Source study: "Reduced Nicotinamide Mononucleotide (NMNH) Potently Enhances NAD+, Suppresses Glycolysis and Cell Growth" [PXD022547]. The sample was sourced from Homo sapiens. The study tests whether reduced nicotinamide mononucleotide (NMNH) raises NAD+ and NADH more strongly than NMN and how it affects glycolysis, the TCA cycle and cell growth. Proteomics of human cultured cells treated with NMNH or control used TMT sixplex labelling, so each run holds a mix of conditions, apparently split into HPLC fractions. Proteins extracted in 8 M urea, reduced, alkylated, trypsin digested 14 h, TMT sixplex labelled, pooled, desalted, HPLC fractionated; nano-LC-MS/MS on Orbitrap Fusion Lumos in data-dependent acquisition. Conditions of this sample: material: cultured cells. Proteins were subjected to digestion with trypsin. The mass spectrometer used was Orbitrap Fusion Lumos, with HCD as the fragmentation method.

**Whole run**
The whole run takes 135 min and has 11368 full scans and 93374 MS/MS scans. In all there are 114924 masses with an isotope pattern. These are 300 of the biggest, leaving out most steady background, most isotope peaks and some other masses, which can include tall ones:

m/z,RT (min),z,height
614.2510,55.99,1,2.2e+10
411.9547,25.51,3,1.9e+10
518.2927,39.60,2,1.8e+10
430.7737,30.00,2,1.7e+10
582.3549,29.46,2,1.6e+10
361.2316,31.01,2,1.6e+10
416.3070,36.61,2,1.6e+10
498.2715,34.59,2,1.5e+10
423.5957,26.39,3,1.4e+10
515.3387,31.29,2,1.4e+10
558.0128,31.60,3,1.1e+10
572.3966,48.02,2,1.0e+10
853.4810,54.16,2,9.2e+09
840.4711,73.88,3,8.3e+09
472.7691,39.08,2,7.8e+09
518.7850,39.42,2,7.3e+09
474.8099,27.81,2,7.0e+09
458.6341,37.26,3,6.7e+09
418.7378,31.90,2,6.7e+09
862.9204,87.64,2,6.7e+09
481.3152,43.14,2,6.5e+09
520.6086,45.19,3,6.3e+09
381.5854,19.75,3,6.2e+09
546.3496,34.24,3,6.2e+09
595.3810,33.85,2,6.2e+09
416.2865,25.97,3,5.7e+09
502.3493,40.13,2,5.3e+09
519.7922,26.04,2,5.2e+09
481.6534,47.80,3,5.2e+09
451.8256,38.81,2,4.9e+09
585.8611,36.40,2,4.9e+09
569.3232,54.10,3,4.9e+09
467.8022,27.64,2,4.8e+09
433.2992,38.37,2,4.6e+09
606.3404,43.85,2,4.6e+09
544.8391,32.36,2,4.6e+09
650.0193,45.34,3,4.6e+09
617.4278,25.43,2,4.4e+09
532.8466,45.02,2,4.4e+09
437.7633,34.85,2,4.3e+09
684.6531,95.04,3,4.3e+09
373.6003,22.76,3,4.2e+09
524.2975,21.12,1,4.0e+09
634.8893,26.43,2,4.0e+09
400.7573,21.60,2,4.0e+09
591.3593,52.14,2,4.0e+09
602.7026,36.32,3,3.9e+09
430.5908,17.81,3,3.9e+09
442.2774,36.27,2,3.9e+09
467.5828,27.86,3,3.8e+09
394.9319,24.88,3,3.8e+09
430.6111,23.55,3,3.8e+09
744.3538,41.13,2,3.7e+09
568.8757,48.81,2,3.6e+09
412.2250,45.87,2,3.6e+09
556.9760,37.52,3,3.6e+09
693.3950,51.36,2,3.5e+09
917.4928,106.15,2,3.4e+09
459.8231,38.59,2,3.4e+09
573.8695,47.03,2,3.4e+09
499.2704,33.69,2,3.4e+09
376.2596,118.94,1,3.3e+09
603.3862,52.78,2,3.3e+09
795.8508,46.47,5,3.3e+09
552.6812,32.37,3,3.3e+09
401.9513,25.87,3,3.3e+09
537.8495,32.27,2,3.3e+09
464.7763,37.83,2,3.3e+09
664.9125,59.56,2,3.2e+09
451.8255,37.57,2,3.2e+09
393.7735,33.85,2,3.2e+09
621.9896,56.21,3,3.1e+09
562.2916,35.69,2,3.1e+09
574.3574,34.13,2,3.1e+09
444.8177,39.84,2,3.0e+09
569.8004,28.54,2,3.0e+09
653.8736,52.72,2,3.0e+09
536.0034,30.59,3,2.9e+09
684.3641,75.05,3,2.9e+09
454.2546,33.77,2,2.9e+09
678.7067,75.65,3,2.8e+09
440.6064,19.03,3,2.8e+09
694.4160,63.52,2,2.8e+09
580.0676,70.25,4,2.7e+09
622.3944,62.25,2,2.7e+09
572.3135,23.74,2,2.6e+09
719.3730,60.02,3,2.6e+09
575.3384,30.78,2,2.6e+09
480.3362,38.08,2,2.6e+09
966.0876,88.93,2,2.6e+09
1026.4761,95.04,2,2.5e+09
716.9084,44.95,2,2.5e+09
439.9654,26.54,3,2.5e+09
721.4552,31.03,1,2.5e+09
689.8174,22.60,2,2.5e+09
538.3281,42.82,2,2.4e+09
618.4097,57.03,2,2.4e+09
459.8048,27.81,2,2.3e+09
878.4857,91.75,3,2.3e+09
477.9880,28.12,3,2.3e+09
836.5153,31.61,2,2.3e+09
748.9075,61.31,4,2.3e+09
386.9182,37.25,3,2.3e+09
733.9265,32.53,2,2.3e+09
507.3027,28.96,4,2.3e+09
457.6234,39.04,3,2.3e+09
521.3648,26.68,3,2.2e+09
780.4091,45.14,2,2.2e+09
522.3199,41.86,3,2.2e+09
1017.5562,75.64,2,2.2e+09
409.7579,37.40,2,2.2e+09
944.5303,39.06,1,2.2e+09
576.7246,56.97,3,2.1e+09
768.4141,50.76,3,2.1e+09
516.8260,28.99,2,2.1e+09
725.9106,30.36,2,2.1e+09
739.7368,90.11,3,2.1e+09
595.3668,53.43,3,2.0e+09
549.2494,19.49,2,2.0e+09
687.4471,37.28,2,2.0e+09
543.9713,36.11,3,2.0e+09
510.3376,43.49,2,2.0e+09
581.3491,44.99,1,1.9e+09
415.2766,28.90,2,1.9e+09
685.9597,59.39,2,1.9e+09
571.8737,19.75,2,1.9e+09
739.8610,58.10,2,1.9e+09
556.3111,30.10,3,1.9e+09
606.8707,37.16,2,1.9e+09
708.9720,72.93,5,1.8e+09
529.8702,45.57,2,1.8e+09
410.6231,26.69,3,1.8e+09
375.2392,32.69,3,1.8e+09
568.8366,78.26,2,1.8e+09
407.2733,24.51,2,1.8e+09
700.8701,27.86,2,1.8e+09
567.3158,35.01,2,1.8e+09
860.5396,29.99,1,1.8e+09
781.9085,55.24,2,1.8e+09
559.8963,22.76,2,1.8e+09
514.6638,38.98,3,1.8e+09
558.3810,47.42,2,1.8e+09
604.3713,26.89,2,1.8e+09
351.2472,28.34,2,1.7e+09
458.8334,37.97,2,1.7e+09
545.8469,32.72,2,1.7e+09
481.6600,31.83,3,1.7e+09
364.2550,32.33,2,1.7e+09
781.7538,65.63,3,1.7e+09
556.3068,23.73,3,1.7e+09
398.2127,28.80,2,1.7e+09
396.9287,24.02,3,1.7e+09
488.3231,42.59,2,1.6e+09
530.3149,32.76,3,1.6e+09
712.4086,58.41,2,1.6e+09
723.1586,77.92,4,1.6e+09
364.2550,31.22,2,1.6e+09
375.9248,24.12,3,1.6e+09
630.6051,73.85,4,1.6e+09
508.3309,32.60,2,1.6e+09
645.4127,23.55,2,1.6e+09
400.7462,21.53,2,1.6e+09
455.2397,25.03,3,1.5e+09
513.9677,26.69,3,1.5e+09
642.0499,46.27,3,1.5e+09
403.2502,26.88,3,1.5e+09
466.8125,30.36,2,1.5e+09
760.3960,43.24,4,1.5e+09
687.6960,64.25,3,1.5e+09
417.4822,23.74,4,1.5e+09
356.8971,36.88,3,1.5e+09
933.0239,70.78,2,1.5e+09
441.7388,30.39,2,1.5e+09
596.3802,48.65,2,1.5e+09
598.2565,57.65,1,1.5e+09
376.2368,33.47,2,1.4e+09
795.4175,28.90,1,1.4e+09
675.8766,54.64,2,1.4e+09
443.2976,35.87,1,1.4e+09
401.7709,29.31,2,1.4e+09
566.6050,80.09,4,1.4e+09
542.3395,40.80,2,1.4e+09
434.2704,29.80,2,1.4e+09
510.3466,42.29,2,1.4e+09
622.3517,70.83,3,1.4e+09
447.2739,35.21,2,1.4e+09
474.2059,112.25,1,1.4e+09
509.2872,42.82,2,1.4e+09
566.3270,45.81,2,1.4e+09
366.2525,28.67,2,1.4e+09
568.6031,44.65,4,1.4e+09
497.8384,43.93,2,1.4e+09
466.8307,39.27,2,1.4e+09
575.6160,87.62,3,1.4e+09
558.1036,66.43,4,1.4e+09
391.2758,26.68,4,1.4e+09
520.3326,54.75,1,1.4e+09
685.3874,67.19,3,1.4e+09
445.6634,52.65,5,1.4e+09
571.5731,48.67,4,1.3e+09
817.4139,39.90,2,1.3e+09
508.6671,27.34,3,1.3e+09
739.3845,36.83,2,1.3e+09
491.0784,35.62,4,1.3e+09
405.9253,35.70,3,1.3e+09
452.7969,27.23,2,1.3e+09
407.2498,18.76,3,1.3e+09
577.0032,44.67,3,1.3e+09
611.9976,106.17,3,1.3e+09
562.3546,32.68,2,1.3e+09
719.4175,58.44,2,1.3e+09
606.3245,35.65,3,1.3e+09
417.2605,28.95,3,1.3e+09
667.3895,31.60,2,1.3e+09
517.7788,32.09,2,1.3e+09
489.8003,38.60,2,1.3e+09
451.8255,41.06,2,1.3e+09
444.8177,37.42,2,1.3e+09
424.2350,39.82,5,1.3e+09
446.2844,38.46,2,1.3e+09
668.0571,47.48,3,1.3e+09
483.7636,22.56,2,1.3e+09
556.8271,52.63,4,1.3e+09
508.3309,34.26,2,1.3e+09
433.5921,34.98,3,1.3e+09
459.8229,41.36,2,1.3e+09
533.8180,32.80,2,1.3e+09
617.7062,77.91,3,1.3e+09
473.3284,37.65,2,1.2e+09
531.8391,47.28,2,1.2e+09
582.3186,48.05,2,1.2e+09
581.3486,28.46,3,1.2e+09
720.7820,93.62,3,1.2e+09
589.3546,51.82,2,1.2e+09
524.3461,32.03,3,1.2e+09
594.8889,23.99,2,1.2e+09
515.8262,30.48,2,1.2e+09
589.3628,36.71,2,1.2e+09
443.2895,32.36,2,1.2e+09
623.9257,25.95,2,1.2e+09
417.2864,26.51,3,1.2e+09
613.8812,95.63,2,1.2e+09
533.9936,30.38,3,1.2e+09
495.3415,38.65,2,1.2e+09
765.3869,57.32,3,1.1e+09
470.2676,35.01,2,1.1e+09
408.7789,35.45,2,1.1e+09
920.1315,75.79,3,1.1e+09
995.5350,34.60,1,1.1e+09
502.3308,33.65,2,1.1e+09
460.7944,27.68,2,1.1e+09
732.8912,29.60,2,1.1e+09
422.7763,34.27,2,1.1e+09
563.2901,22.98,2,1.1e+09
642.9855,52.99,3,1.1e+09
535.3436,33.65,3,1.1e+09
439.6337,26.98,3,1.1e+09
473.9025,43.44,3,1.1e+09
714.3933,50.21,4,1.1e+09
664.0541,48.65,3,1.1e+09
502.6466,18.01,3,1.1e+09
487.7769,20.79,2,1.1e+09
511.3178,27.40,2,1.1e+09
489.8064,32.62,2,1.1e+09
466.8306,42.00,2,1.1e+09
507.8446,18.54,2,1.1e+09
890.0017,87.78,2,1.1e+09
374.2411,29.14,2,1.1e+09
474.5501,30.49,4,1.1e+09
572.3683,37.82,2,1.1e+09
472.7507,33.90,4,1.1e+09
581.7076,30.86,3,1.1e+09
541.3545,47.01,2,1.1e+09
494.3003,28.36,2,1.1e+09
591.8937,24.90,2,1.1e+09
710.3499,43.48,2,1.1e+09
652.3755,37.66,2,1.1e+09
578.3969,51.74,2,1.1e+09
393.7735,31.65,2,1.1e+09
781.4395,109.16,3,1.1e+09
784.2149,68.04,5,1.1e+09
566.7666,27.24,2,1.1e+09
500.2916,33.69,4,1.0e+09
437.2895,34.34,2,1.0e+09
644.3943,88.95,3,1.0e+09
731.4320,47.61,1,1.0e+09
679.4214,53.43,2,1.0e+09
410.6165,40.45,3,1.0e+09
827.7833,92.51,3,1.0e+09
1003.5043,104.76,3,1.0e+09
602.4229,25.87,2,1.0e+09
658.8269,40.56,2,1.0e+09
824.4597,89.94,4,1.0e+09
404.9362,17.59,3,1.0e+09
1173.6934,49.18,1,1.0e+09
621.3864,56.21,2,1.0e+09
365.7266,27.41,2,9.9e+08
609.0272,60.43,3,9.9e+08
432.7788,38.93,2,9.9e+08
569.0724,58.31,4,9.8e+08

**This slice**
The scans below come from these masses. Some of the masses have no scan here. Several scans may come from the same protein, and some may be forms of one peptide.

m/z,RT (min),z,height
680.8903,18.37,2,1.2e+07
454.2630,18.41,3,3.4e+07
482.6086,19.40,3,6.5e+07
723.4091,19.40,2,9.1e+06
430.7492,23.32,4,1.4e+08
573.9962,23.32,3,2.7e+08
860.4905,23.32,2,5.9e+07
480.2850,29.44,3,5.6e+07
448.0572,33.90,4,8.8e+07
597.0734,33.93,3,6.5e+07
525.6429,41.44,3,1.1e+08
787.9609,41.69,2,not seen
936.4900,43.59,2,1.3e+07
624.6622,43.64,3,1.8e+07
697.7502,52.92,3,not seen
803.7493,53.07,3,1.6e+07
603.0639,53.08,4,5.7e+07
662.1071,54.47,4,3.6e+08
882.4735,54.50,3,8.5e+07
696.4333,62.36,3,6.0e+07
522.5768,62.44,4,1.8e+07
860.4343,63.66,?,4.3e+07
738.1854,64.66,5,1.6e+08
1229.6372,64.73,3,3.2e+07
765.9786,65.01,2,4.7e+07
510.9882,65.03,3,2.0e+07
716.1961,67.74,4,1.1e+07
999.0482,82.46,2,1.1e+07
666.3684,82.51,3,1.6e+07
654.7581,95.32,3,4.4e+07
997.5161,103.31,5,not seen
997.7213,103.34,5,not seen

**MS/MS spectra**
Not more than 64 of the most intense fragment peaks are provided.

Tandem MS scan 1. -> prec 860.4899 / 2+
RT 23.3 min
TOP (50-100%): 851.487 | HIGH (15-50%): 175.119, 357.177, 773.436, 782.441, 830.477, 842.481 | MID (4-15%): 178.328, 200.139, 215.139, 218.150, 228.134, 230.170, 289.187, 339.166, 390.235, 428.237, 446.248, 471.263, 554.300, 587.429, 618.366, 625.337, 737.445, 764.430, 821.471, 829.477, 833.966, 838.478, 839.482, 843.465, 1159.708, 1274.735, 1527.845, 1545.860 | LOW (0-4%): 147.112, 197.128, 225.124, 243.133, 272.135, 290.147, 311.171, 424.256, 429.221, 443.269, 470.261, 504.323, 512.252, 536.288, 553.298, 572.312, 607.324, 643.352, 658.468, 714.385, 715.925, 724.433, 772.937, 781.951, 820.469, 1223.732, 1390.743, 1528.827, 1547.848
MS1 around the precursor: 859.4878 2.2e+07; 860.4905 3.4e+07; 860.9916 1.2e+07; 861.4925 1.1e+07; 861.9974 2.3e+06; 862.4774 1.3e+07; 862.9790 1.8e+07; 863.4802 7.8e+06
Annotation:
- y1, 175.119
- int LT-H2O, 197.128
- int LT, 215.139
- intact tag, 230.170
- y2-H2O, 272.135
- y2, 290.147
- y3-H2O, 428.237
- y3-NH3, 429.221
- y3, 446.248
- b1, 587.429
- b2, 658.468
- b9^2+, 715.925
- b10-H2O^2+, 764.430
- b10^2+, 773.436
- p-H2O^2+, 851.487
- b7, 1159.708
- b8, 1274.735
- b10-H2O, 1527.845
- b10-NH3, 1528.827
- b10, 1545.860
Best match: [TMT6plex]-K[TMT6plex]AASLTEDRDR, 0.99

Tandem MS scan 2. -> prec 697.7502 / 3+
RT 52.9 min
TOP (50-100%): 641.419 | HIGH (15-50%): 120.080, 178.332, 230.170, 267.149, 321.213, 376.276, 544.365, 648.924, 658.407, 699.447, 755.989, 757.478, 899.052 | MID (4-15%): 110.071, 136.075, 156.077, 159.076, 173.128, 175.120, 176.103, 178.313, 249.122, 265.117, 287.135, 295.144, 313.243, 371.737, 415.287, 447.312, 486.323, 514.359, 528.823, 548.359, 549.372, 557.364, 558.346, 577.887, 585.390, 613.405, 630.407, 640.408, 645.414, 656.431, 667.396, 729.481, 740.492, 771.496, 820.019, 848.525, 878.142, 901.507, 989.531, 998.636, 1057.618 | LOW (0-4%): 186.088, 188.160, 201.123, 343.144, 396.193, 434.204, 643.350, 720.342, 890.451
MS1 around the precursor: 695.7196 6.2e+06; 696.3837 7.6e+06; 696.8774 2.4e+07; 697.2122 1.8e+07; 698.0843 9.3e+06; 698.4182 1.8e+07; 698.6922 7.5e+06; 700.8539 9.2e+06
Annotation:
- imm. F, 120.080
- int TG, 159.076
- int GQ, 186.088
- intact tag, 230.170
- int FT, 249.122
- a2, 267.149
- int TGQ, 287.135
- b2, 295.144
- y4^2+, 321.213
- y1, 376.276
- b3, 396.193
- int GK[TMT6plex], 415.287
- int FTGQ, 434.204
- y2, 447.312
- int AGK[TMT6plex], 486.323
- y3, 544.365
- y6^2+, 549.372
- int AAGK[TMT6plex], 557.364
- y7^2+, 577.887
- int AGK[TMT6plex]V, 585.390
- y8^2+, 613.405
- y9-NH3^2+, 640.408
- y4, 641.419
- y9^2+, 648.924
- y10^2+, 699.447
- y5, 740.492
- y11^2+, 755.989
- y12^2+, 820.019
- y13^2+, 848.525
- y14^2+, 899.052
Best match: FFTGQITAAGK[TMT6plex]VPPAK[TMT6plex], 0.99

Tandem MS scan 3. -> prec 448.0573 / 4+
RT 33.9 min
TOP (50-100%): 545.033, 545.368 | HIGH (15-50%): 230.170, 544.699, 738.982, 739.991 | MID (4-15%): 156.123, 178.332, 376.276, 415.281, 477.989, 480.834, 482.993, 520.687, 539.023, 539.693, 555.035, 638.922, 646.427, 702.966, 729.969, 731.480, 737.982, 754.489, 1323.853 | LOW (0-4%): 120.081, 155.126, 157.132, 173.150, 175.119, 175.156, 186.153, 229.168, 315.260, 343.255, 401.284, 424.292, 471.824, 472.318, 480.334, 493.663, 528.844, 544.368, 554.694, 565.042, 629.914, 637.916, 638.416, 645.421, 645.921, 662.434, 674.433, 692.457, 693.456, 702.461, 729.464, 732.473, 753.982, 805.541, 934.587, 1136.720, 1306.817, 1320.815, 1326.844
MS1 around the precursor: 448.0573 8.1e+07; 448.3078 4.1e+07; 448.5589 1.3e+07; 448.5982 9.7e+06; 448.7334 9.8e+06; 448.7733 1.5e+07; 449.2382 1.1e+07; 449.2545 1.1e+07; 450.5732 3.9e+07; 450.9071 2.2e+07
Annotation:
- intact tag, 230.170
- a1, 315.260
- b1, 343.255
- y1, 376.276
- b3^2+, 415.281
- y3^2+, 424.292
- b4^2+, 471.824
- y4-NH3^2+, 472.318
- y4^2+, 480.834
- y6^3+, 482.993
- b5^2+, 528.844
Best match: [TMT6plex]-IK[TMT6plex]ELNK[TMT6plex]K[TMT6plex], 0.90

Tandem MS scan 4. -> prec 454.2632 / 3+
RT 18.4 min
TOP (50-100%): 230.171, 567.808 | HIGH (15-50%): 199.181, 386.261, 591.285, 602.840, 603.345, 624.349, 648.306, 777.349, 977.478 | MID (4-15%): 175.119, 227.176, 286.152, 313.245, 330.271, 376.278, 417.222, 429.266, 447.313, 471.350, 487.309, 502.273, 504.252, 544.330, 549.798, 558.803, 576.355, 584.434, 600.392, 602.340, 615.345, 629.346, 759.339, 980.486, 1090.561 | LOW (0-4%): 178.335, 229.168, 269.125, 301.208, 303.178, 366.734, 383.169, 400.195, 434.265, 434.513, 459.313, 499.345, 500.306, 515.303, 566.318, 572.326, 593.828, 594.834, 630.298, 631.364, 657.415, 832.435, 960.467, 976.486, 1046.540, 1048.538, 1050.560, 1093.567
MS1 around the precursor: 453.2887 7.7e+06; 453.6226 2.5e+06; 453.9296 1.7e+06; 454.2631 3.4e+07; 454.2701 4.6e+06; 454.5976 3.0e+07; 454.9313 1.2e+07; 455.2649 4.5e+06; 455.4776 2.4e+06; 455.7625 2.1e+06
Annotation:
- y1, 175.119
- a2, 199.181
- b2, 227.176
- intact tag, 230.171
- y2-NH3, 286.152
- y2, 303.178
- y3-NH3, 400.195
- y3, 417.222
- b6^2+, 429.266
- int K[TMT6plex]E-CO, 459.313
- int LK[TMT6plex], 471.350
- int K[TMT6plex]E, 487.309
- y4, 504.252
- int K[TMT6plex]EG, 544.330
- y8-H2O^2+, 558.803
- y8^2+, 567.808
- b3, 584.434
- y5, 591.285
- int LK[TMT6plex]E, 600.392
- y9-H2O^2+, 615.345
- y9^2+, 624.349
- y6-H2O, 630.298
- int K[TMT6plex]EGS, 631.364
- y6, 648.306
- int LK[TMT6plex]EG, 657.415
- y7-H2O, 759.339
- y7, 777.349
Best match: LLK[TMT6plex]EGSSNQR, 0.99

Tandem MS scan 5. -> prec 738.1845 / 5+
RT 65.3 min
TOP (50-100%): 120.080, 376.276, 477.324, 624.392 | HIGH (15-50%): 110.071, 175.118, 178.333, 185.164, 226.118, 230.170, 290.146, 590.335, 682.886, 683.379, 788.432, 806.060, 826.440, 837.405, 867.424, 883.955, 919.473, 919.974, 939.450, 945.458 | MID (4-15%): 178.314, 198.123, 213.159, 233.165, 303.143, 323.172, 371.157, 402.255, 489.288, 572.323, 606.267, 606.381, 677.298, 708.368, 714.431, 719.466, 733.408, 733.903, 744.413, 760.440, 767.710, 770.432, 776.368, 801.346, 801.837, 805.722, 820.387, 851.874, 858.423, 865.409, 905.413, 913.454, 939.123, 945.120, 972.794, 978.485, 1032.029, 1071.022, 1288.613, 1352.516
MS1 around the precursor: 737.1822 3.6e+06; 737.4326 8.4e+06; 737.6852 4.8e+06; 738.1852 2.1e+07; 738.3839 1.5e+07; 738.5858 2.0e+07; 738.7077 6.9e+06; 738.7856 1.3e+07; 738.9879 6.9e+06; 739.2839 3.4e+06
Annotation:
- y1, 175.118
- intact tag, 230.170
- y2, 290.146
- int PPQ, 323.172
- b2, 402.255
- b3, 489.288
- b4-H2O, 572.323
- b4, 590.335
- y12^2+, 682.886
- y13^2+, 733.408
- y13^2+ 13C, 733.903
- a6, 760.440
- b6-H2O, 770.432
- b6, 788.432
- y15^2+, 826.440
- y16^2+, 883.955
- y17^2+, 919.473
- y17^2+ 13C, 919.974
- y19^2+, 1032.029
Best match: [TMT6plex]-TASTPTPPQTGGGLEPQAN[Deamidated]GETPQVAVIVRPDDR, 0.90

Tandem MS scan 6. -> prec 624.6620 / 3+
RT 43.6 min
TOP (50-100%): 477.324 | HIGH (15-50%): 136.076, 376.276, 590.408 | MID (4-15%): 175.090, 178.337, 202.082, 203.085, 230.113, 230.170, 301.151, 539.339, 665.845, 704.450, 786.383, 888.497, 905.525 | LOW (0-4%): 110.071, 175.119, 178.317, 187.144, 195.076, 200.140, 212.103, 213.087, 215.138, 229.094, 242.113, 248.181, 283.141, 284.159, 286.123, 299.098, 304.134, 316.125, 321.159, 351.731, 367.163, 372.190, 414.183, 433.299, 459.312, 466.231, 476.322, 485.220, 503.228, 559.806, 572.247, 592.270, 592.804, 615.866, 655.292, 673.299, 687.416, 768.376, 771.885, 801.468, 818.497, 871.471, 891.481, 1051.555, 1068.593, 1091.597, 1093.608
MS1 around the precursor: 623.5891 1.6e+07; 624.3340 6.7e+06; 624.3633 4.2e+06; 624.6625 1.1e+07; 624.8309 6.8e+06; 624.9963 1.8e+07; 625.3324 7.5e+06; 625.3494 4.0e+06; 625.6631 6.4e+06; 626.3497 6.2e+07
Annotation:
- imm. Y, 136.076
- a2, 175.090
- int TL-CO, 187.144
- int SN, 202.082
- b2, 203.085
- int TQ-H2O, 212.103
- int TL, 215.138
- int NN, 229.094
- int TQ, 230.113
- intact tag, 230.170
- int ATQ-H2O, 283.141
- b3-H2O, 286.123
- int ATQ, 301.151
- b3, 304.134
- int SNN, 316.125
- int ATQA, 372.190
- y1, 376.276
- b4-H2O, 414.183
- y2-H2O, 459.312
- y2, 477.324
- b5-H2O, 485.220
- b5, 503.228
- b6-H2O, 572.247
- y3, 590.408
- b7-H2O, 673.299
- y4-NH3, 687.416
- y4, 704.450
- b8-H2O, 786.383
- y5-NH3, 801.468
- y5, 818.497
- y6-NH3, 888.497
- y6, 905.525
- y7-NH3, 1051.555
- y7, 1068.593
Best match: MATQASTLYSNNITK[TMT6plex], 0.99

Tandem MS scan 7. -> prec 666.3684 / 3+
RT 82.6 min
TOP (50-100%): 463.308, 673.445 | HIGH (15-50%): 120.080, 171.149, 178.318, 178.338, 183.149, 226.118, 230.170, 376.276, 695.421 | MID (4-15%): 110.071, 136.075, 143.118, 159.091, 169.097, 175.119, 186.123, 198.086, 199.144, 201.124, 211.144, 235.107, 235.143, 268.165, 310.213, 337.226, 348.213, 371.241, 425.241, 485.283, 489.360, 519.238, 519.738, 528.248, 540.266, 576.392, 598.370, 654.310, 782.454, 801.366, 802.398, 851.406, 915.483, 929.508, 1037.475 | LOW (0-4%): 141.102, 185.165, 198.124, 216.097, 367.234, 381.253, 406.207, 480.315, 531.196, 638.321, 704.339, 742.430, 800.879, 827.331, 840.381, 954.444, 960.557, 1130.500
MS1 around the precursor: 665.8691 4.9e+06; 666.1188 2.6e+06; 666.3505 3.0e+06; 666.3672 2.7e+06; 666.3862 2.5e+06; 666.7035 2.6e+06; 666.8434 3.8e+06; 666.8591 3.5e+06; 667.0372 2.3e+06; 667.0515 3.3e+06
Annotation:
- a2, 143.118
- imm. W, 159.091
- intact tag, 230.170
- b3, 268.165
- int PLV, 310.213
- y4^2+, 337.226
- y1, 376.276
- b4, 381.253
- int PLVD, 425.241
- y2, 463.308
- b5, 480.315
- int PLVDD, 540.266
- y3, 576.392
- y4, 673.445
Best match: GLPLVDDGGWNTVPISK[TMT6plex], 0.90

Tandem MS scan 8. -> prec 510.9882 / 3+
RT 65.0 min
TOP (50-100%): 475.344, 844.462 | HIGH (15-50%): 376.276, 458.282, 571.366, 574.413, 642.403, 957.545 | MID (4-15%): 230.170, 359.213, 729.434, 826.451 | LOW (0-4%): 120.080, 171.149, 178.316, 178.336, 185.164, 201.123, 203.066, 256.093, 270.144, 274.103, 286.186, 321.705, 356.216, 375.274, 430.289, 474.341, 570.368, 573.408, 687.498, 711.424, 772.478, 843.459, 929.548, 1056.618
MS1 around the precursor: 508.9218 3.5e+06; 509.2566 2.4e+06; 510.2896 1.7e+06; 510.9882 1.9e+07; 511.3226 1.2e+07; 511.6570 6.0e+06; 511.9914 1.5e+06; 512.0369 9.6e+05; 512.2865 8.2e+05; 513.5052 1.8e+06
Annotation:
- int SD, 203.066
- intact tag, 230.170
- int ASD-H2O, 256.093
- int ASD, 274.103
- b1, 359.213
- y1, 376.276
- a2, 430.289
- b2, 458.282
- y2, 475.344
- b3, 571.366
- y3, 574.413
- b4, 642.403
- y4, 687.498
- b5-H2O, 711.424
- b5, 729.434
- b6-H2O, 826.451
- b6, 844.462
- a7, 929.548
- b7, 957.545
- b8, 1056.618
Best match: [TMT6plex]-EVLASDLVVK[TMT6plex], 0.99

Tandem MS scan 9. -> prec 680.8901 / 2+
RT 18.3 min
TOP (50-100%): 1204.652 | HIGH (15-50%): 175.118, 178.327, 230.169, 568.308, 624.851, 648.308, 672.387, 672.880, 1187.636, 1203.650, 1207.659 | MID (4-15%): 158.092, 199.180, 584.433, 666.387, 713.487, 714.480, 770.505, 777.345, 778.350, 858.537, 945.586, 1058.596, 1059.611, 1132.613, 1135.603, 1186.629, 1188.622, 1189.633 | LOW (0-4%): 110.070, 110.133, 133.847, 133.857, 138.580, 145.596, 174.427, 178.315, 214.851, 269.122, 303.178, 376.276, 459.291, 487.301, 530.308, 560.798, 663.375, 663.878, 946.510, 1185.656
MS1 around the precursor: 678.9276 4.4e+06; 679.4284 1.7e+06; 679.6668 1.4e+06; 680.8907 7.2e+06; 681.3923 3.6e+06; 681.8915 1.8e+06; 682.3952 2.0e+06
The same neutral mass as scan 4, at another charge and at about the same time. Shared peaks include that scan's b3, y1, y2, y6 and y7.
Annotation:
- y1-NH3, 158.092
- y1, 175.118
- a2, 199.180
- intact tag, 230.169
- y2, 303.178
- b3, 584.433
- y6, 648.308
- p-NH3^2+, 672.387
- b4, 713.487
- b5, 770.505
- y7, 777.345
- b8, 1058.596
Best match: LLK[TMT6plex]EGSSNQR, 0.99

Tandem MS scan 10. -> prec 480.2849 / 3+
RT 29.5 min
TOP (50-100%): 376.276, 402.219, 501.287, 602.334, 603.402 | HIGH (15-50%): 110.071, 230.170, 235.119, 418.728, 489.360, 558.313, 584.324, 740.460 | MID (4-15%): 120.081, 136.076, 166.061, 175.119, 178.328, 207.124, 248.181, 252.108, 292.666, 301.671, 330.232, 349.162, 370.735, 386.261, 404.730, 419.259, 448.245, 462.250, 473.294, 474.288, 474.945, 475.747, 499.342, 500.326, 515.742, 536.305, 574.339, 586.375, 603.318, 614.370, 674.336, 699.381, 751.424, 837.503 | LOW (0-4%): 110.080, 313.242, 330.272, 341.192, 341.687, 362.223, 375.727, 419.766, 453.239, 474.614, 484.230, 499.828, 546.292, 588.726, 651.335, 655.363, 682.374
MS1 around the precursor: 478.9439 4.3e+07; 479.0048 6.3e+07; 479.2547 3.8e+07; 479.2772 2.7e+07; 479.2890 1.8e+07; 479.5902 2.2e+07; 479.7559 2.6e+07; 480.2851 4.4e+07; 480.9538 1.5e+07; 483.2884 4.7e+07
Annotation:
- imm. H, 110.071
- int PH-CO, 207.124
- intact tag, 230.170
- int PH, 235.119
- int HN, 252.108
- int PHN, 349.162
- y4-NH3^2+, 362.223
- y4^2+, 370.735
- y1, 376.276
- b6^2+, 418.728
- y5^2+, 419.259
- p-H2O^3+, 474.288
- p-NH3^3+, 474.614
- p-NH3^3+ 13C, 474.945
- b7^2+, 475.747
- y2, 489.360
- a4, 574.339
- b4-H2O, 584.324
- y3-NH3, 586.375
- b4, 602.334
- y3, 603.402
- b5, 699.381
- y4, 740.460
- y5, 837.503
Best match: [TMT6plex]-SVADPHNLK[TMT6plex], 0.98

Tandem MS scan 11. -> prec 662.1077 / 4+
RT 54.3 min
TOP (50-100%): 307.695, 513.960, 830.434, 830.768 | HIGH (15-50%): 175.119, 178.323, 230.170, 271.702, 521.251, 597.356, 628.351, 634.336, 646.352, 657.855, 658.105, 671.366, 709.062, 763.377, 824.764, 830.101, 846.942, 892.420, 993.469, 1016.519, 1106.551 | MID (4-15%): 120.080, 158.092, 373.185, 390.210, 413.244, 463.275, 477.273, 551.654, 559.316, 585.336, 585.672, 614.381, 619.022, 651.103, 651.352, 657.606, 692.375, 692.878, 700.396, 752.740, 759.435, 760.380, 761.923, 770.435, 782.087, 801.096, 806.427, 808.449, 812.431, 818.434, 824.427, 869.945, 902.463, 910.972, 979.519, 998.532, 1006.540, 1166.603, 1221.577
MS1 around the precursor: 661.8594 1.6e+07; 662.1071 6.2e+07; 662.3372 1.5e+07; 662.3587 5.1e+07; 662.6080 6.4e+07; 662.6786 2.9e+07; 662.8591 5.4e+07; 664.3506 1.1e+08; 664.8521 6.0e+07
Annotation:
- y1-NH3, 158.092
- y1, 175.119
- intact tag, 230.170
- b3^2+, 307.695
- y4-NH3, 373.185
- y4, 390.210
- b5^2+, 413.244
- b6^2+, 477.273
- b10^3+, 513.960
- y5, 521.251
- b11^3+, 551.654
- b12^3+, 585.336
- b12^3+ 13C, 585.672
- b3-NH3, 597.356
- b3, 614.381
- b13^3+, 628.351
- y6, 634.336
- p-H2O^4+, 657.606
- p-NH3^4+, 657.855
- p-NH3^4+ 13C, 658.105
- b14^3+, 671.366
- b15^3+, 709.062
- b16^3+, 752.740
- b10-NH3^2+, 761.923
- y7, 763.377
- b10^2+, 770.435
- b5-NH3, 808.449
- y13^2+, 818.434
- y14^2+, 846.942
- y8, 892.420
- y15-NH3^2+, 902.463
- y15^2+, 910.972
- y9, 993.469
- b14^2+, 1006.540
- y17^2+, 1016.519
- y10, 1106.551
- y11, 1221.577
Best match: [TMT6plex]-IRDPNQGGK[TMT6plex]DITEEIMSGAR, 0.99

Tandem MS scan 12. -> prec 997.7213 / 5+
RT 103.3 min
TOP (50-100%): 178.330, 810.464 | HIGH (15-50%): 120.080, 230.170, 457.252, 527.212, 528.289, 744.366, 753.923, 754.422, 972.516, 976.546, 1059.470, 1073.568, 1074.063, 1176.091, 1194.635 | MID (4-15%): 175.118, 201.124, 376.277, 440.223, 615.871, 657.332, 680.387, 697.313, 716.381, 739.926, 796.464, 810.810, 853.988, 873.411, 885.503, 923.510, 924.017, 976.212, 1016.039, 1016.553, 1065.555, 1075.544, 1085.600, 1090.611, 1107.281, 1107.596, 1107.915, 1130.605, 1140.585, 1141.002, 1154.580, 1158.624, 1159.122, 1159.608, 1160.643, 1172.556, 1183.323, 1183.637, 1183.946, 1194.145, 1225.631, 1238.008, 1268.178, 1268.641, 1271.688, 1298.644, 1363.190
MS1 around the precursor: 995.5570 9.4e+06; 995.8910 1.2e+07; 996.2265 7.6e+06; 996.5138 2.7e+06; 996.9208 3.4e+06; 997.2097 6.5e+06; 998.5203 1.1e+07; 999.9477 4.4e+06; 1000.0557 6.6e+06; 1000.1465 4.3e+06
Annotation:
- imm. F, 120.080
- y1, 175.118
- int LS, 201.124
- intact tag, 230.170
- y4-NH3, 440.223
- y4, 457.252
- int PEGQD, 527.212
- y5, 528.289
- b7^2+, 615.871
- y6, 657.332
- b8^2+, 680.387
- y7, 744.366
- b9^2+, 753.923
- b9^2+ 13C, 754.422
- b10^2+, 810.464
- y8, 873.411
- b12^2+, 923.510
- b12^2+ 13C, 924.017
- b14^2+, 1016.039
- y10, 1059.470
- b15^2+, 1073.568
- b15^2+ 13C, 1074.063
- y17^2+, 1075.544
- b17^2+, 1158.624
- b17^2+ 13C, 1159.122
- y11, 1172.556
- b18^2+, 1194.145
- y21^2+, 1298.644
Best match: [TMT6plex]-EAGLSWK[TMT6plex]EFLPEGQDIGAFVAEQK[TMT6plex]VEYTLGEESEAPGQR at M+2, 0.90

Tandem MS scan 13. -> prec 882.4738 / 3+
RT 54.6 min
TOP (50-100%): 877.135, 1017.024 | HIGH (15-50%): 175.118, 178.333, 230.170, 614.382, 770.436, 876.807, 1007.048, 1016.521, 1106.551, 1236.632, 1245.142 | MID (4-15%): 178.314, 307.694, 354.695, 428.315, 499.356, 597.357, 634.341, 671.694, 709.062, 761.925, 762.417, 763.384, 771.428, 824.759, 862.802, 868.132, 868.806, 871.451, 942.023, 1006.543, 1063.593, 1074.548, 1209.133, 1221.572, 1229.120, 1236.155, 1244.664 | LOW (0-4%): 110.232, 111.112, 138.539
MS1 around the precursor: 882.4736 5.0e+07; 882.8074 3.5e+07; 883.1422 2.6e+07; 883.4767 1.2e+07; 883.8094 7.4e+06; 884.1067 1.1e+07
The same neutral mass as scan 11, at another charge and at about the same time. The peaks in common include that scan's b10^2+, b14^2+, y1, y6, y7, y10, y11 and y17^2+.
Annotation:
- y1, 175.118
- intact tag, 230.170
- b3^2+, 307.694
- b2, 499.356
- b3-NH3, 597.357
- b3, 614.382
- y6, 634.341
- b10-NH3^2+, 761.925
- y7, 763.384
- b10^2+, 770.436
- p-NH3^3+, 876.807
- p-NH3^3+ 13C, 877.135
- b13^2+, 942.023
- b14^2+, 1006.543
- y17^2+, 1016.521
- y17^2+ 13C, 1017.024
- y10, 1106.551
- y11, 1221.572
- b19^2+, 1236.155
Best match: [TMT6plex]-IRDPNQGGK[TMT6plex]DITEEIMSGAR, 0.90

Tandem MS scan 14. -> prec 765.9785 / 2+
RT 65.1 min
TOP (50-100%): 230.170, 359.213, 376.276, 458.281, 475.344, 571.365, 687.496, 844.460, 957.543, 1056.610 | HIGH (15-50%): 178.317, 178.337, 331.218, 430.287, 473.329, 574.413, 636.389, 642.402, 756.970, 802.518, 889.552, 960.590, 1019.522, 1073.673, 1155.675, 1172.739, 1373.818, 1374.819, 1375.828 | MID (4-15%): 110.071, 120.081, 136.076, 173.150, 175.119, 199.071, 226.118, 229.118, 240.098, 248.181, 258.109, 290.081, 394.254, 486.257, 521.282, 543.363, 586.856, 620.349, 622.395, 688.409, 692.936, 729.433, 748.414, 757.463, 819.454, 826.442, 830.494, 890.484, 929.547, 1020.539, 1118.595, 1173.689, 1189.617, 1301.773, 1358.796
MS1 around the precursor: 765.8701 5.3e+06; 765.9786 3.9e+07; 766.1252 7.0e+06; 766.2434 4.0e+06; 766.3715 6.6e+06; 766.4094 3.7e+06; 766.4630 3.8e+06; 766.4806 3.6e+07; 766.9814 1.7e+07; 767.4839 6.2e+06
The same neutral mass as scan 8, at another charge and at about the same time. Recurring here: that scan's b5, b6, b7, b8, y1, y2, y3 and y4.
Annotation:
- int DL, 229.118
- intact tag, 230.170
- a1, 331.218
- b1, 359.213
- y1, 376.276
- a2, 430.287
- b2, 458.281
- y2, 475.344
- a3, 543.363
- b3, 571.365
- y3, 574.413
- b4, 642.402
- y4, 687.496
- b5, 729.433
- p-H2O^2+, 756.970
- p-NH3^2+, 757.463
- y5, 802.518
- b6-H2O, 826.442
- b6, 844.460
- y6, 889.552
- a7, 929.547
- b7, 957.543
- y7, 960.590
- b8, 1056.610
- y8, 1073.673
- b9, 1155.675
- y9, 1172.739
Best match: [TMT6plex]-EVLASDLVVK[TMT6plex], 0.99

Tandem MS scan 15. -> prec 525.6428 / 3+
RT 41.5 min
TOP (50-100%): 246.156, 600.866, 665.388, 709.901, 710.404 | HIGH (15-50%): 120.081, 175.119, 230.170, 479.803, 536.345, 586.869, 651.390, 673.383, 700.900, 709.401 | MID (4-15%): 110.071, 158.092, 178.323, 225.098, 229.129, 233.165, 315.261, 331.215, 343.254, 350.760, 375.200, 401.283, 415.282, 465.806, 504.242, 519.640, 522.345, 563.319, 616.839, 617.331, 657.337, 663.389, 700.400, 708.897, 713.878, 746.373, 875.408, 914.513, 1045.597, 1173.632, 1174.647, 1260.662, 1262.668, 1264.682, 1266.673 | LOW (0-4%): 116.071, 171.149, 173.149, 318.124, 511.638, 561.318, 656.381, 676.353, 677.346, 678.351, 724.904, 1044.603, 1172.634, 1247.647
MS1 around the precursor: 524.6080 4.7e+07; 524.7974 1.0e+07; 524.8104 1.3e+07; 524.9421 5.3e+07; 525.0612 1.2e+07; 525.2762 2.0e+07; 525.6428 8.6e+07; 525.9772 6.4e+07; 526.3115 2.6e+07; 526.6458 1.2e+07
Annotation:
- y1-NH3, 158.092
- y1, 175.119
- y2-NH3, 229.129
- intact tag, 230.170
- y2, 246.156
- a1, 315.261
- b1, 343.254
- b2^2+, 350.760
- y3, 375.200
- b3^2+, 415.282
- b4^2+, 479.803
- y4, 504.242
- p-H2O^3+, 519.640
- b5^2+, 536.345
- b6^2+, 600.866
- y8^2+, 616.839
- y5, 617.331
- b7-H2O^2+, 656.381
- b7^2+, 665.388
- b8^2+, 700.900
- y6, 746.373
- y7, 875.408
Best match: [TMT6plex]-LK[TMT6plex]EELEEAR, 0.99

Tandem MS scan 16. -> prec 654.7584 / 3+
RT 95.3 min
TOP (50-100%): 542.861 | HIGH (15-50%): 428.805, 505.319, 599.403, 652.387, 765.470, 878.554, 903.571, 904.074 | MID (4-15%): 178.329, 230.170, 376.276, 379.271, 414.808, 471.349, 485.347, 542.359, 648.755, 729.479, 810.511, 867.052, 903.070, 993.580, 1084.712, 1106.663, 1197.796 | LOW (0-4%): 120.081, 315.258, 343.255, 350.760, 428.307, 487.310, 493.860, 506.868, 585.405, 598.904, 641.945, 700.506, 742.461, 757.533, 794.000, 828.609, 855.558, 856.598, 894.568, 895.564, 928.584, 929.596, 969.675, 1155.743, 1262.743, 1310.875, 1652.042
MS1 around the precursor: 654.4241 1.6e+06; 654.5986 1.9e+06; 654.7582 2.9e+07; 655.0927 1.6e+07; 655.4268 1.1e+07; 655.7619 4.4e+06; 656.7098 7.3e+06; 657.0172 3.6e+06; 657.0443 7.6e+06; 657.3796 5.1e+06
Annotation:
- imm. F, 120.081
- intact tag, 230.170
- a1, 315.258
- b1, 343.255
- b2^2+, 350.760
- y1, 376.276
- b3^2+, 379.271
- b4^2+, 428.805
- b5^2+, 485.347
- y2-H2O, 487.310
- y2, 505.319
- b6^2+, 542.861
- b7^2+, 599.403
- p-H2O^3+, 648.755
- y3, 652.387
- b2, 700.506
- b9^2+, 729.479
- b3, 757.533
- y4, 765.470
- b10^2+, 794.000
- y10^2+, 810.511
- a4, 828.609
- b4, 856.598
- y5, 878.554
- y6, 993.580
- b6, 1084.712
- y7, 1106.663
- b7, 1197.796
- b8, 1310.875
Best match: [TMT6plex]-LK[TMT6plex]GVIDLIFEK[TMT6plex], 0.99

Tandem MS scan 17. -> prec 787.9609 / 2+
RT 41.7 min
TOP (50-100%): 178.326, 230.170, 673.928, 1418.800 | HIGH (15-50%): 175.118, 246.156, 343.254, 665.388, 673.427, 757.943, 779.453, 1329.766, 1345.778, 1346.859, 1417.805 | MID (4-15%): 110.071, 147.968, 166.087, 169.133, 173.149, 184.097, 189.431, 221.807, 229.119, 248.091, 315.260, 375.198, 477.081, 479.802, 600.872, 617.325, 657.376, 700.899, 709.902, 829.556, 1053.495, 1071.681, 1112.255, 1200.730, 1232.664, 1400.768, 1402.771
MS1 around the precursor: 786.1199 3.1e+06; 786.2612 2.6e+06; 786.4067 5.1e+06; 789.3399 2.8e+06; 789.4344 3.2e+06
Same neutral mass as scan 15, in a different charge state and at about the same time. Shared peaks include that scan's b1, b4^2+, b7^2+, b8^2+, y1, y2, y3 and y5.
Annotation:
- y1, 175.118
- intact tag, 230.170
- y2, 246.156
- a1, 315.260
- b1, 343.254
- y3, 375.198
- b4^2+, 479.802
- y5, 617.325
- b7^2+, 665.388
- b8^2+, 700.899
- p-NH3^2+, 779.453
- b3, 829.556
- b5, 1071.681
- b6, 1200.730
- y8, 1232.664
- b7, 1329.766
Best match: [TMT6plex]-LK[TMT6plex]EELEEAR, 0.99

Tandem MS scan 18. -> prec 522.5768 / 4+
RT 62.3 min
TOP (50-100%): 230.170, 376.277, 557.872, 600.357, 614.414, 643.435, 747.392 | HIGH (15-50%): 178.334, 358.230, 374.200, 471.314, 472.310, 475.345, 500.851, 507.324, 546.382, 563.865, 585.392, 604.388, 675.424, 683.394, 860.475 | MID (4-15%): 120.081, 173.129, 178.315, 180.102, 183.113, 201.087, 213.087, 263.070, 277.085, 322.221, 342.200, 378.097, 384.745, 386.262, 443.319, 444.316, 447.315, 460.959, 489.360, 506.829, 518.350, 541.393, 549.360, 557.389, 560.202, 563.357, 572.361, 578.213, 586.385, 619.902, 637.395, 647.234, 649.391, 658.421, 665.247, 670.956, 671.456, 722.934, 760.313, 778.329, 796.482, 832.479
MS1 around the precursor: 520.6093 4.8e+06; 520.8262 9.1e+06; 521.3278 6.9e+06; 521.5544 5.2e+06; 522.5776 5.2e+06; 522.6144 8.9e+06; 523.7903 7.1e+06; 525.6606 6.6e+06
Annotation:
- intact tag, 230.170
- int EM[Oxidation], 277.085
- y4^2+, 322.221
- b1, 358.230
- y1, 376.277
- a2, 443.319
- int NK[TMT6plex]-CO, 444.316
- b2, 471.314
- int NK[TMT6plex], 472.310
- y2, 489.360
- y5^2+, 500.851
- y3, 546.382
- y6-NH3^2+, 549.360
- y6^2+, 557.872
- a3, 572.361
- int LNK[TMT6plex], 585.392
- b3, 600.357
- y7^2+, 614.414
- y4, 643.435
- y8^2+, 670.956
- y8^2+ 13C, 671.456
- b4-CH4SO, 683.394
- b8^2+, 722.934
- b4, 747.392
- b5-CH4SO, 796.482
- a5, 832.479
- b5, 860.475
Best match: [TMT6plex]-QLEM[Oxidation]ILNK[TMT6plex]PGLK[TMT6plex], 0.99

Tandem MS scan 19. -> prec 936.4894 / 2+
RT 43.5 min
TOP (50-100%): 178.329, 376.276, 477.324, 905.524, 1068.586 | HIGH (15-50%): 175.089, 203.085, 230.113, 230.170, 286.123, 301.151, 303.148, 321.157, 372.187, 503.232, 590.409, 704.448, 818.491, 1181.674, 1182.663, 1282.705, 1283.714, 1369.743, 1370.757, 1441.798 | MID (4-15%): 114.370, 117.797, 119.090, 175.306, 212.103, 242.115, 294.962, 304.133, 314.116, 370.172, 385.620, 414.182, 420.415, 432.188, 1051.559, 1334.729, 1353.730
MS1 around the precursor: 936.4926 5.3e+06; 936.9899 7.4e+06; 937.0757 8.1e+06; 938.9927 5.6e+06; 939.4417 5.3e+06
Same neutral mass as scan 6, at another charge and at about the same time. Shared peaks include that scan's b5, y1, y2, y3, y4, y5, y6 and y7.
Annotation:
- a2, 175.089
- b2, 203.085
- int TQ-H2O, 212.103
- int TQ, 230.113
- intact tag, 230.170
- b3-H2O, 286.123
- int ATQ, 301.151
- b3, 304.133
- int ATQA, 372.187
- y1, 376.276
- b4-H2O, 414.182
- b4, 432.188
- y2, 477.324
- b5, 503.232
- y3, 590.409
- y4, 704.448
- y5, 818.491
- y6, 905.524
- y7-NH3, 1051.559
- y7, 1068.586
- y8, 1181.674
- y9, 1282.705
- y9 13C, 1283.714
- y10, 1369.743
Best match: MATQASTLYSNNITK[TMT6plex], 0.99

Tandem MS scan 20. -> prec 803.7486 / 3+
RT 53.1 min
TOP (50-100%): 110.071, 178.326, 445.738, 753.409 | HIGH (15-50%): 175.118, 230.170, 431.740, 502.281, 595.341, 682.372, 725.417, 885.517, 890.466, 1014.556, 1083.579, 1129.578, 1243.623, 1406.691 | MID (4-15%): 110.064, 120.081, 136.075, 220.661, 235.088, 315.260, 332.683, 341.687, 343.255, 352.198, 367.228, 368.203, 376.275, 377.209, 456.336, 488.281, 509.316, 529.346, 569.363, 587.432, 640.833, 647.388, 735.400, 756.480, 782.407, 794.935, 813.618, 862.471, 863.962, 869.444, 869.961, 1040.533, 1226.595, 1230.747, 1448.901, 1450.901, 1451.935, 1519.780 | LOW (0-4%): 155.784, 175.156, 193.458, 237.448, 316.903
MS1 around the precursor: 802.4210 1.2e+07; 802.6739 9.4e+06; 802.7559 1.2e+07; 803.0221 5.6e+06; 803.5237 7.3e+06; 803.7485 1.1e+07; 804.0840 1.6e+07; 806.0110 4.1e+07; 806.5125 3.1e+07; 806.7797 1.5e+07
Annotation:
- imm. H, 110.071
- imm. Y, 136.075
- y1, 175.118
- intact tag, 230.170
- b4-H2O^2+, 332.683
- b4^2+, 341.687
- b1, 367.228
- b5-H2O^2+, 368.203
- b5^2+, 377.209
- b6^2+, 445.738
- b7^2+, 502.281
- y5, 529.346
- b3, 595.341
- b9^2+, 640.833
- b4, 682.372
- a5, 725.417
- b5-H2O, 735.400
- b5, 753.409
- y7, 756.480
- a6, 862.471
- y8, 885.517
- b6, 890.466
- y9, 1014.556
- y10, 1129.578
- y11-NH3, 1226.595
- y11, 1243.623
- y12, 1406.691
- y13, 1519.780
Best match: [TMT6plex]-HIDSAHLYNN[Deamidated]EEQVGLAIR, 0.99

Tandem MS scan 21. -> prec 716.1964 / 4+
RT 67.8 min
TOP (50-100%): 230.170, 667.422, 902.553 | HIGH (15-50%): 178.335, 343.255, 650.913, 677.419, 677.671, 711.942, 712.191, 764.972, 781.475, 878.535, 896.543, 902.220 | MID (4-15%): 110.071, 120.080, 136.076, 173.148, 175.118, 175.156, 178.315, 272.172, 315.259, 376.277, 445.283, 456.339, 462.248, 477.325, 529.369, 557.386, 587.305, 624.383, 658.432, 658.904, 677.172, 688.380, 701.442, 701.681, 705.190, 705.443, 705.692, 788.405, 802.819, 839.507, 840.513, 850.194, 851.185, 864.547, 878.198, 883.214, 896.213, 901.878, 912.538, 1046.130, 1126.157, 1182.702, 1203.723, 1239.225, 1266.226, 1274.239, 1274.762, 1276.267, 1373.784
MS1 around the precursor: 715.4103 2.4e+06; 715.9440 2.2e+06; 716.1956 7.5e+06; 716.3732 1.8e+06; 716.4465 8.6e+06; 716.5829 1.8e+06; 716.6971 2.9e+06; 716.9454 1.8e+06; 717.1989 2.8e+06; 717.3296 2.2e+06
Annotation:
- imm. F, 120.080
- y1, 175.118
- intact tag, 230.170
- y2, 272.172
- a1, 315.259
- b1, 343.255
- y7^3+, 445.283
- b2, 456.339
- y5^2+, 529.369
- b3, 557.386
- b8^2+, 650.913
- b4, 658.432
- y7-NH3^2+, 658.904
- y7^2+, 667.422
- p-NH3^4+, 711.942
- p-NH3^4+ 13C, 712.191
- b10^2+, 764.972
- y9^2+, 781.475
- y15^3+, 802.819
- y16^3+, 840.513
- y12^2+, 1046.130
- y15^2+, 1203.723
Best match: [TMT6plex]-LLTTIGK[TMT6plex]DLDFEK[TMT6plex]AK[TMT6plex]PR, 0.99

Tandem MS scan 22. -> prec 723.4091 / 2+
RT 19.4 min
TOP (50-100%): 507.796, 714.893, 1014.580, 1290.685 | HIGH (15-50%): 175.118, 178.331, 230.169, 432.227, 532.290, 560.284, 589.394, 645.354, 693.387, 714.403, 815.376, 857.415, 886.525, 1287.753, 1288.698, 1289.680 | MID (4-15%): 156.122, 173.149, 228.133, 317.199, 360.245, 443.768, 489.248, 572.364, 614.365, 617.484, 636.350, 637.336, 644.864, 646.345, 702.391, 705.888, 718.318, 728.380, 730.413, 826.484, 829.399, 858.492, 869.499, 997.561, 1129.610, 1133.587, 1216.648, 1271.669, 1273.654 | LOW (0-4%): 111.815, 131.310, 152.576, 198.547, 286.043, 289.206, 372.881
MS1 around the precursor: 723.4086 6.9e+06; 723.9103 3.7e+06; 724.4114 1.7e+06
Annotation:
- y1, 175.118
- intact tag, 230.169
- a1, 289.206
- b1, 317.199
- b2, 432.227
- y6^2+, 443.768
- b3, 489.248
- y8^2+, 507.796
- a4, 532.290
- b4, 560.284
- y3-NH3, 572.364
- y3, 589.394
- b9^2+, 636.350
- p-H2O^2+, 714.403
- p-NH3^2+, 714.893
- b6, 728.380
- b7, 857.415
- y6-NH3, 869.499
- y6, 886.525
- y8-NH3, 997.561
- y8, 1014.580
- y9, 1129.610
Best match: [TMT6plex]-SDGAPAEGK[TMT6plex]R, 0.99

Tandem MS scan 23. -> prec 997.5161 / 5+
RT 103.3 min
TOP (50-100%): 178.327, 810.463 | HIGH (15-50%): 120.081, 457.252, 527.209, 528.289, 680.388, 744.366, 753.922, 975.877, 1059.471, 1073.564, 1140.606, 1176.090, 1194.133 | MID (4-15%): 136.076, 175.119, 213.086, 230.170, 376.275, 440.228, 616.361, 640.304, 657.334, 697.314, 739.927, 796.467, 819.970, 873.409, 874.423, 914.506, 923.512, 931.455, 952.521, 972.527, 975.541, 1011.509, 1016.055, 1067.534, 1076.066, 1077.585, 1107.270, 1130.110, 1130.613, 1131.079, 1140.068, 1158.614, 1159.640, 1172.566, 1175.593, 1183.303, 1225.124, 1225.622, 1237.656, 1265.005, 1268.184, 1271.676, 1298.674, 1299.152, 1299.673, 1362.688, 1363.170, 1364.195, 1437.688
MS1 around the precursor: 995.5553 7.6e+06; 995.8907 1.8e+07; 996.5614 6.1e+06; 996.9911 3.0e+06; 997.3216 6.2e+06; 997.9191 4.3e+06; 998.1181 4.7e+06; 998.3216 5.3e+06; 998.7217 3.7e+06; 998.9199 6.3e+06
Annotation:
- imm. F, 120.081
- imm. Y, 136.076
- y1, 175.119
- intact tag, 230.170
- y4-NH3, 440.228
- y4, 457.252
- int PEGQD, 527.209
- y5, 528.289
- y6-NH3, 640.304
- y6, 657.334
- b8^2+, 680.388
- y7, 744.366
- b9^2+, 753.922
- b10^2+, 810.463
- y8, 873.409
- b12-H2O^2+, 914.506
- b12^2+, 923.512
- y16^2+, 1011.509
- b14^2+, 1016.055
- y10, 1059.471
- b15^2+, 1073.564
- b16^2+, 1130.110
- b16^2+ 13C, 1130.613
- y18-H2O^2+, 1131.079
- y18^2+, 1140.068
- b17^2+, 1158.614
- y11, 1172.566
- y19^2+, 1175.593
- y19^2+ 13C, 1176.090
- b18^2+, 1194.133
- y20^2+, 1225.124
- y20^2+ 13C, 1225.622
- y21^2+, 1298.674
- y23^2+, 1362.688
Best match: [TMT6plex]-EAGLSWK[TMT6plex]EFLPEGQDIGAFVAEQK[TMT6plex]VEYTLGEESEAPGQR at M+1, 0.45; alternatively [TMT6plex]-EAGLSWK[TMT6plex]EFLPEGQDIGAFVAEQ[Deamidated]K[TMT6plex]VEYTLGEESEAPGQR, 0.35

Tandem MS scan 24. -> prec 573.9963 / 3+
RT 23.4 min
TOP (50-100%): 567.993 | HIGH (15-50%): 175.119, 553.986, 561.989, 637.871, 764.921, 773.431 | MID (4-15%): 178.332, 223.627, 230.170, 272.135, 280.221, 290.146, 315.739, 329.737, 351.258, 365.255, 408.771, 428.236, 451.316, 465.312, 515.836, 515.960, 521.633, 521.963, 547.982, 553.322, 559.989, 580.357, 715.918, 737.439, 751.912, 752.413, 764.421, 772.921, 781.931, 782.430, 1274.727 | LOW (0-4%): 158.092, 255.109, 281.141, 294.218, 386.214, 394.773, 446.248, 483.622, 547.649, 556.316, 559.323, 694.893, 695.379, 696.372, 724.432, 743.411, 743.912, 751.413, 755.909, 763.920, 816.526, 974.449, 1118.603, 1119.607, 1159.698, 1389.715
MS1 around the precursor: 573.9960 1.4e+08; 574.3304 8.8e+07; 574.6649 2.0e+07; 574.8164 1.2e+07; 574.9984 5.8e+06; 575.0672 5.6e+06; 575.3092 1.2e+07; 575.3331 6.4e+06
The same neutral mass as scan 1, in a different charge state and at about the same time. Shared peaks include scan 1's b7, b8, b9^2+, b10^2+, y1, y2 and y3.
Annotation:
- y1-NH3, 158.092
- y1, 175.119
- y3^2+, 223.627
- intact tag, 230.170
- y2-H2O, 272.135
- y4^2+, 281.141
- y2, 290.146
- b1^2+, 294.218
- b2^2+, 329.737
- b3^2+, 365.255
- b4^2+, 408.771
- y3-H2O, 428.236
- y3, 446.248
- b5^2+, 465.312
- b6^2+, 515.836
- p-H2O^3+, 567.993
- b7^2+, 580.357
- b8^2+, 637.871
- b9^2+, 715.918
- b10-NH3^2+, 764.921
- b10^2+, 773.431
- y8-NH3, 974.449
- b7, 1159.698
- b8, 1274.727
Best match: [TMT6plex]-K[TMT6plex]AASLTEDRDR, 0.99

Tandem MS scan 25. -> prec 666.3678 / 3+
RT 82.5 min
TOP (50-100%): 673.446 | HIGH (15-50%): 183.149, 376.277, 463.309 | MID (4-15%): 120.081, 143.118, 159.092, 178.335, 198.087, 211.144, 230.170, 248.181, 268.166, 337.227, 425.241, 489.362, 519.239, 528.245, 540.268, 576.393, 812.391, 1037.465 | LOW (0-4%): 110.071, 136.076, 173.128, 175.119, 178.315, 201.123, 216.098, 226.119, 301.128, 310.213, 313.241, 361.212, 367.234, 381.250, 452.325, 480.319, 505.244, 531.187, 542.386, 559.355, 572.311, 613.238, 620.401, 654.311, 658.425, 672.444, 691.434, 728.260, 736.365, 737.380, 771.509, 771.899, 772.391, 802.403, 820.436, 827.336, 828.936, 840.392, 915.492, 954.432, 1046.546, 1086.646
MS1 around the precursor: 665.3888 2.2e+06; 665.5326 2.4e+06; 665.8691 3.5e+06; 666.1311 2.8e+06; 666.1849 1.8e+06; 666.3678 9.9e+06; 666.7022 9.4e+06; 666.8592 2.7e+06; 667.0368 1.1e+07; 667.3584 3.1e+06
Same precursor as scan 7 and at about the same time. Shared peaks include that scan's b3, b4, b5, y1, y2, y3, y4 and y4^2+.
Annotation:
- a2, 143.118
- imm. W, 159.092
- int TV-CO, 173.128
- int LP-CO, 183.149
- int NT-H2O, 198.087
- int TV, 201.123
- int LP, 211.144
- int NT, 216.098
- intact tag, 230.170
- b3, 268.166
- int WN, 301.128
- int PLV, 310.213
- y4^2+, 337.227
- y1, 376.277
- b4, 381.250
- int PLVD, 425.241
- a5, 452.325
- y2, 463.309
- b5, 480.319
- int PLVDD, 540.268
- y3, 576.393
- y4, 673.446
Best match: GLPLVDDGGWNTVPISK[TMT6plex], 0.90

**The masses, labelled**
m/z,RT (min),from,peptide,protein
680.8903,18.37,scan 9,LLK[TMT6plex]EGSSNQR,EIF4G1
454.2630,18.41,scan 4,LLK[TMT6plex]EGSSNQR,EIF4G1
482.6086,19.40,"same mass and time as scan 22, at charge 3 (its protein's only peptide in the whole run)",[TMT6plex]-SDGAPAEGK[TMT6plex]R,THOC5 (rests on one peptide)
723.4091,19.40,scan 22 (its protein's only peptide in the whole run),[TMT6plex]-SDGAPAEGK[TMT6plex]R,THOC5 (rests on one peptide)
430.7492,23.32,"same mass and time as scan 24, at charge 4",[TMT6plex]-K[TMT6plex]AASLTEDRDR,EIF4G1
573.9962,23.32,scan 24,[TMT6plex]-K[TMT6plex]AASLTEDRDR,EIF4G1
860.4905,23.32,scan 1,[TMT6plex]-K[TMT6plex]AASLTEDRDR,EIF4G1
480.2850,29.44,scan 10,[TMT6plex]-SVADPHNLK[TMT6plex],FAHD2B (or a close relative)
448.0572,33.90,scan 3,[TMT6plex]-IK[TMT6plex]ELNK[TMT6plex]K[TMT6plex],EIF4G1
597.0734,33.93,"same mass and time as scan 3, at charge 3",[TMT6plex]-IK[TMT6plex]ELNK[TMT6plex]K[TMT6plex],EIF4G1
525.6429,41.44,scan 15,[TMT6plex]-LK[TMT6plex]EELEEAR,EIF4G1
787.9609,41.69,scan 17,[TMT6plex]-LK[TMT6plex]EELEEAR,EIF4G1
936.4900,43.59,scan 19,MATQASTLYSNNITK[TMT6plex],NNT
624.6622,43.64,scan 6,MATQASTLYSNNITK[TMT6plex],NNT
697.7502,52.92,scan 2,FFTGQITAAGK[TMT6plex]VPPAK[TMT6plex],NNT
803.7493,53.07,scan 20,[TMT6plex]-HIDSAHLYNN[Deamidated]EEQVGLAIR,AKR1C1 (or a close relative)
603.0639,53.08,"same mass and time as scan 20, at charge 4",[TMT6plex]-HIDSAHLYNN[Deamidated]EEQVGLAIR,AKR1C1 (or a close relative)
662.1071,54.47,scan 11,[TMT6plex]-IRDPNQGGK[TMT6plex]DITEEIMSGAR,EIF4G1
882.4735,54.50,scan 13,[TMT6plex]-IRDPNQGGK[TMT6plex]DITEEIMSGAR,EIF4G1
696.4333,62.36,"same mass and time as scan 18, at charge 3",[TMT6plex]-QLEM[Oxidation]ILNK[TMT6plex]PGLK[TMT6plex],AKR1C1 (or a close relative)
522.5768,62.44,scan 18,[TMT6plex]-QLEM[Oxidation]ILNK[TMT6plex]PGLK[TMT6plex],AKR1C1 (or a close relative)
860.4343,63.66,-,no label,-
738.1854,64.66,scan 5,[TMT6plex]-TASTPTPPQTGGGLEPQAN[Deamidated]GETPQVAVIVRPDDR,EIF4G1
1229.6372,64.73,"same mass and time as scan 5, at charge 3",[TMT6plex]-TASTPTPPQTGGGLEPQAN[Deamidated]GETPQVAVIVRPDDR,EIF4G1
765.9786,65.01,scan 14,[TMT6plex]-EVLASDLVVK[TMT6plex],NNT
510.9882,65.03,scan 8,[TMT6plex]-EVLASDLVVK[TMT6plex],NNT
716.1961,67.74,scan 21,[TMT6plex]-LLTTIGK[TMT6plex]DLDFEK[TMT6plex]AK[TMT6plex]PR,EIF4G1 (or a close relative)
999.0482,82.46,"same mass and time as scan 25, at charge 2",GLPLVDDGGWNTVPISK[TMT6plex],EIF4G1
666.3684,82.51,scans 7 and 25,GLPLVDDGGWNTVPISK[TMT6plex],EIF4G1
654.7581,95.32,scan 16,[TMT6plex]-LK[TMT6plex]GVIDLIFEK[TMT6plex],EIF4G1
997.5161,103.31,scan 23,[TMT6plex]-EAGLSWK[TMT6plex]EFLPEGQDIGAFVAEQK[TMT6plex]VEYTLGEESEAPGQR at M+1 (only a guess),"EIF4G1, if the peptide is right"
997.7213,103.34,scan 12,[TMT6plex]-EAGLSWK[TMT6plex]EFLPEGQDIGAFVAEQK[TMT6plex]VEYTLGEESEAPGQR at M+2,EIF4G1

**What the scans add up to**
- Scans 1, 3, 4, 5, 7, 9, 11, 12, 13, 15, 16, 17, 21, 24 and 25: 10 peptides of Eukaryotic translation initiation factor 4 gamma 1 (EIF4G1, Q04637). These scans cover residues 182-235, 518-524, 794-804, 880-888, 938-954, 1043-1059, 1206-1216, 1398-1436 and 1450-1459 of its 1599 residues. 1 of the peptides could also come from a close relative. Scan 23 may belong here too.
- Scans 2, 6, 8, 14 and 19: 3 peptides of NAD(P) transhydrogenase, mitochondrial (NNT, Q13423). These scans cover residues 118-127, 214-229 and 380-394 of its 1086 residues.
- Scans 18 and 20: 2 peptides of Aldo-keto reductase family 1 member C1 (AKR1C1, Q04828). These scans cover residues 48-66 and 172-183 of its 323 residues. Each could also come from a close relative.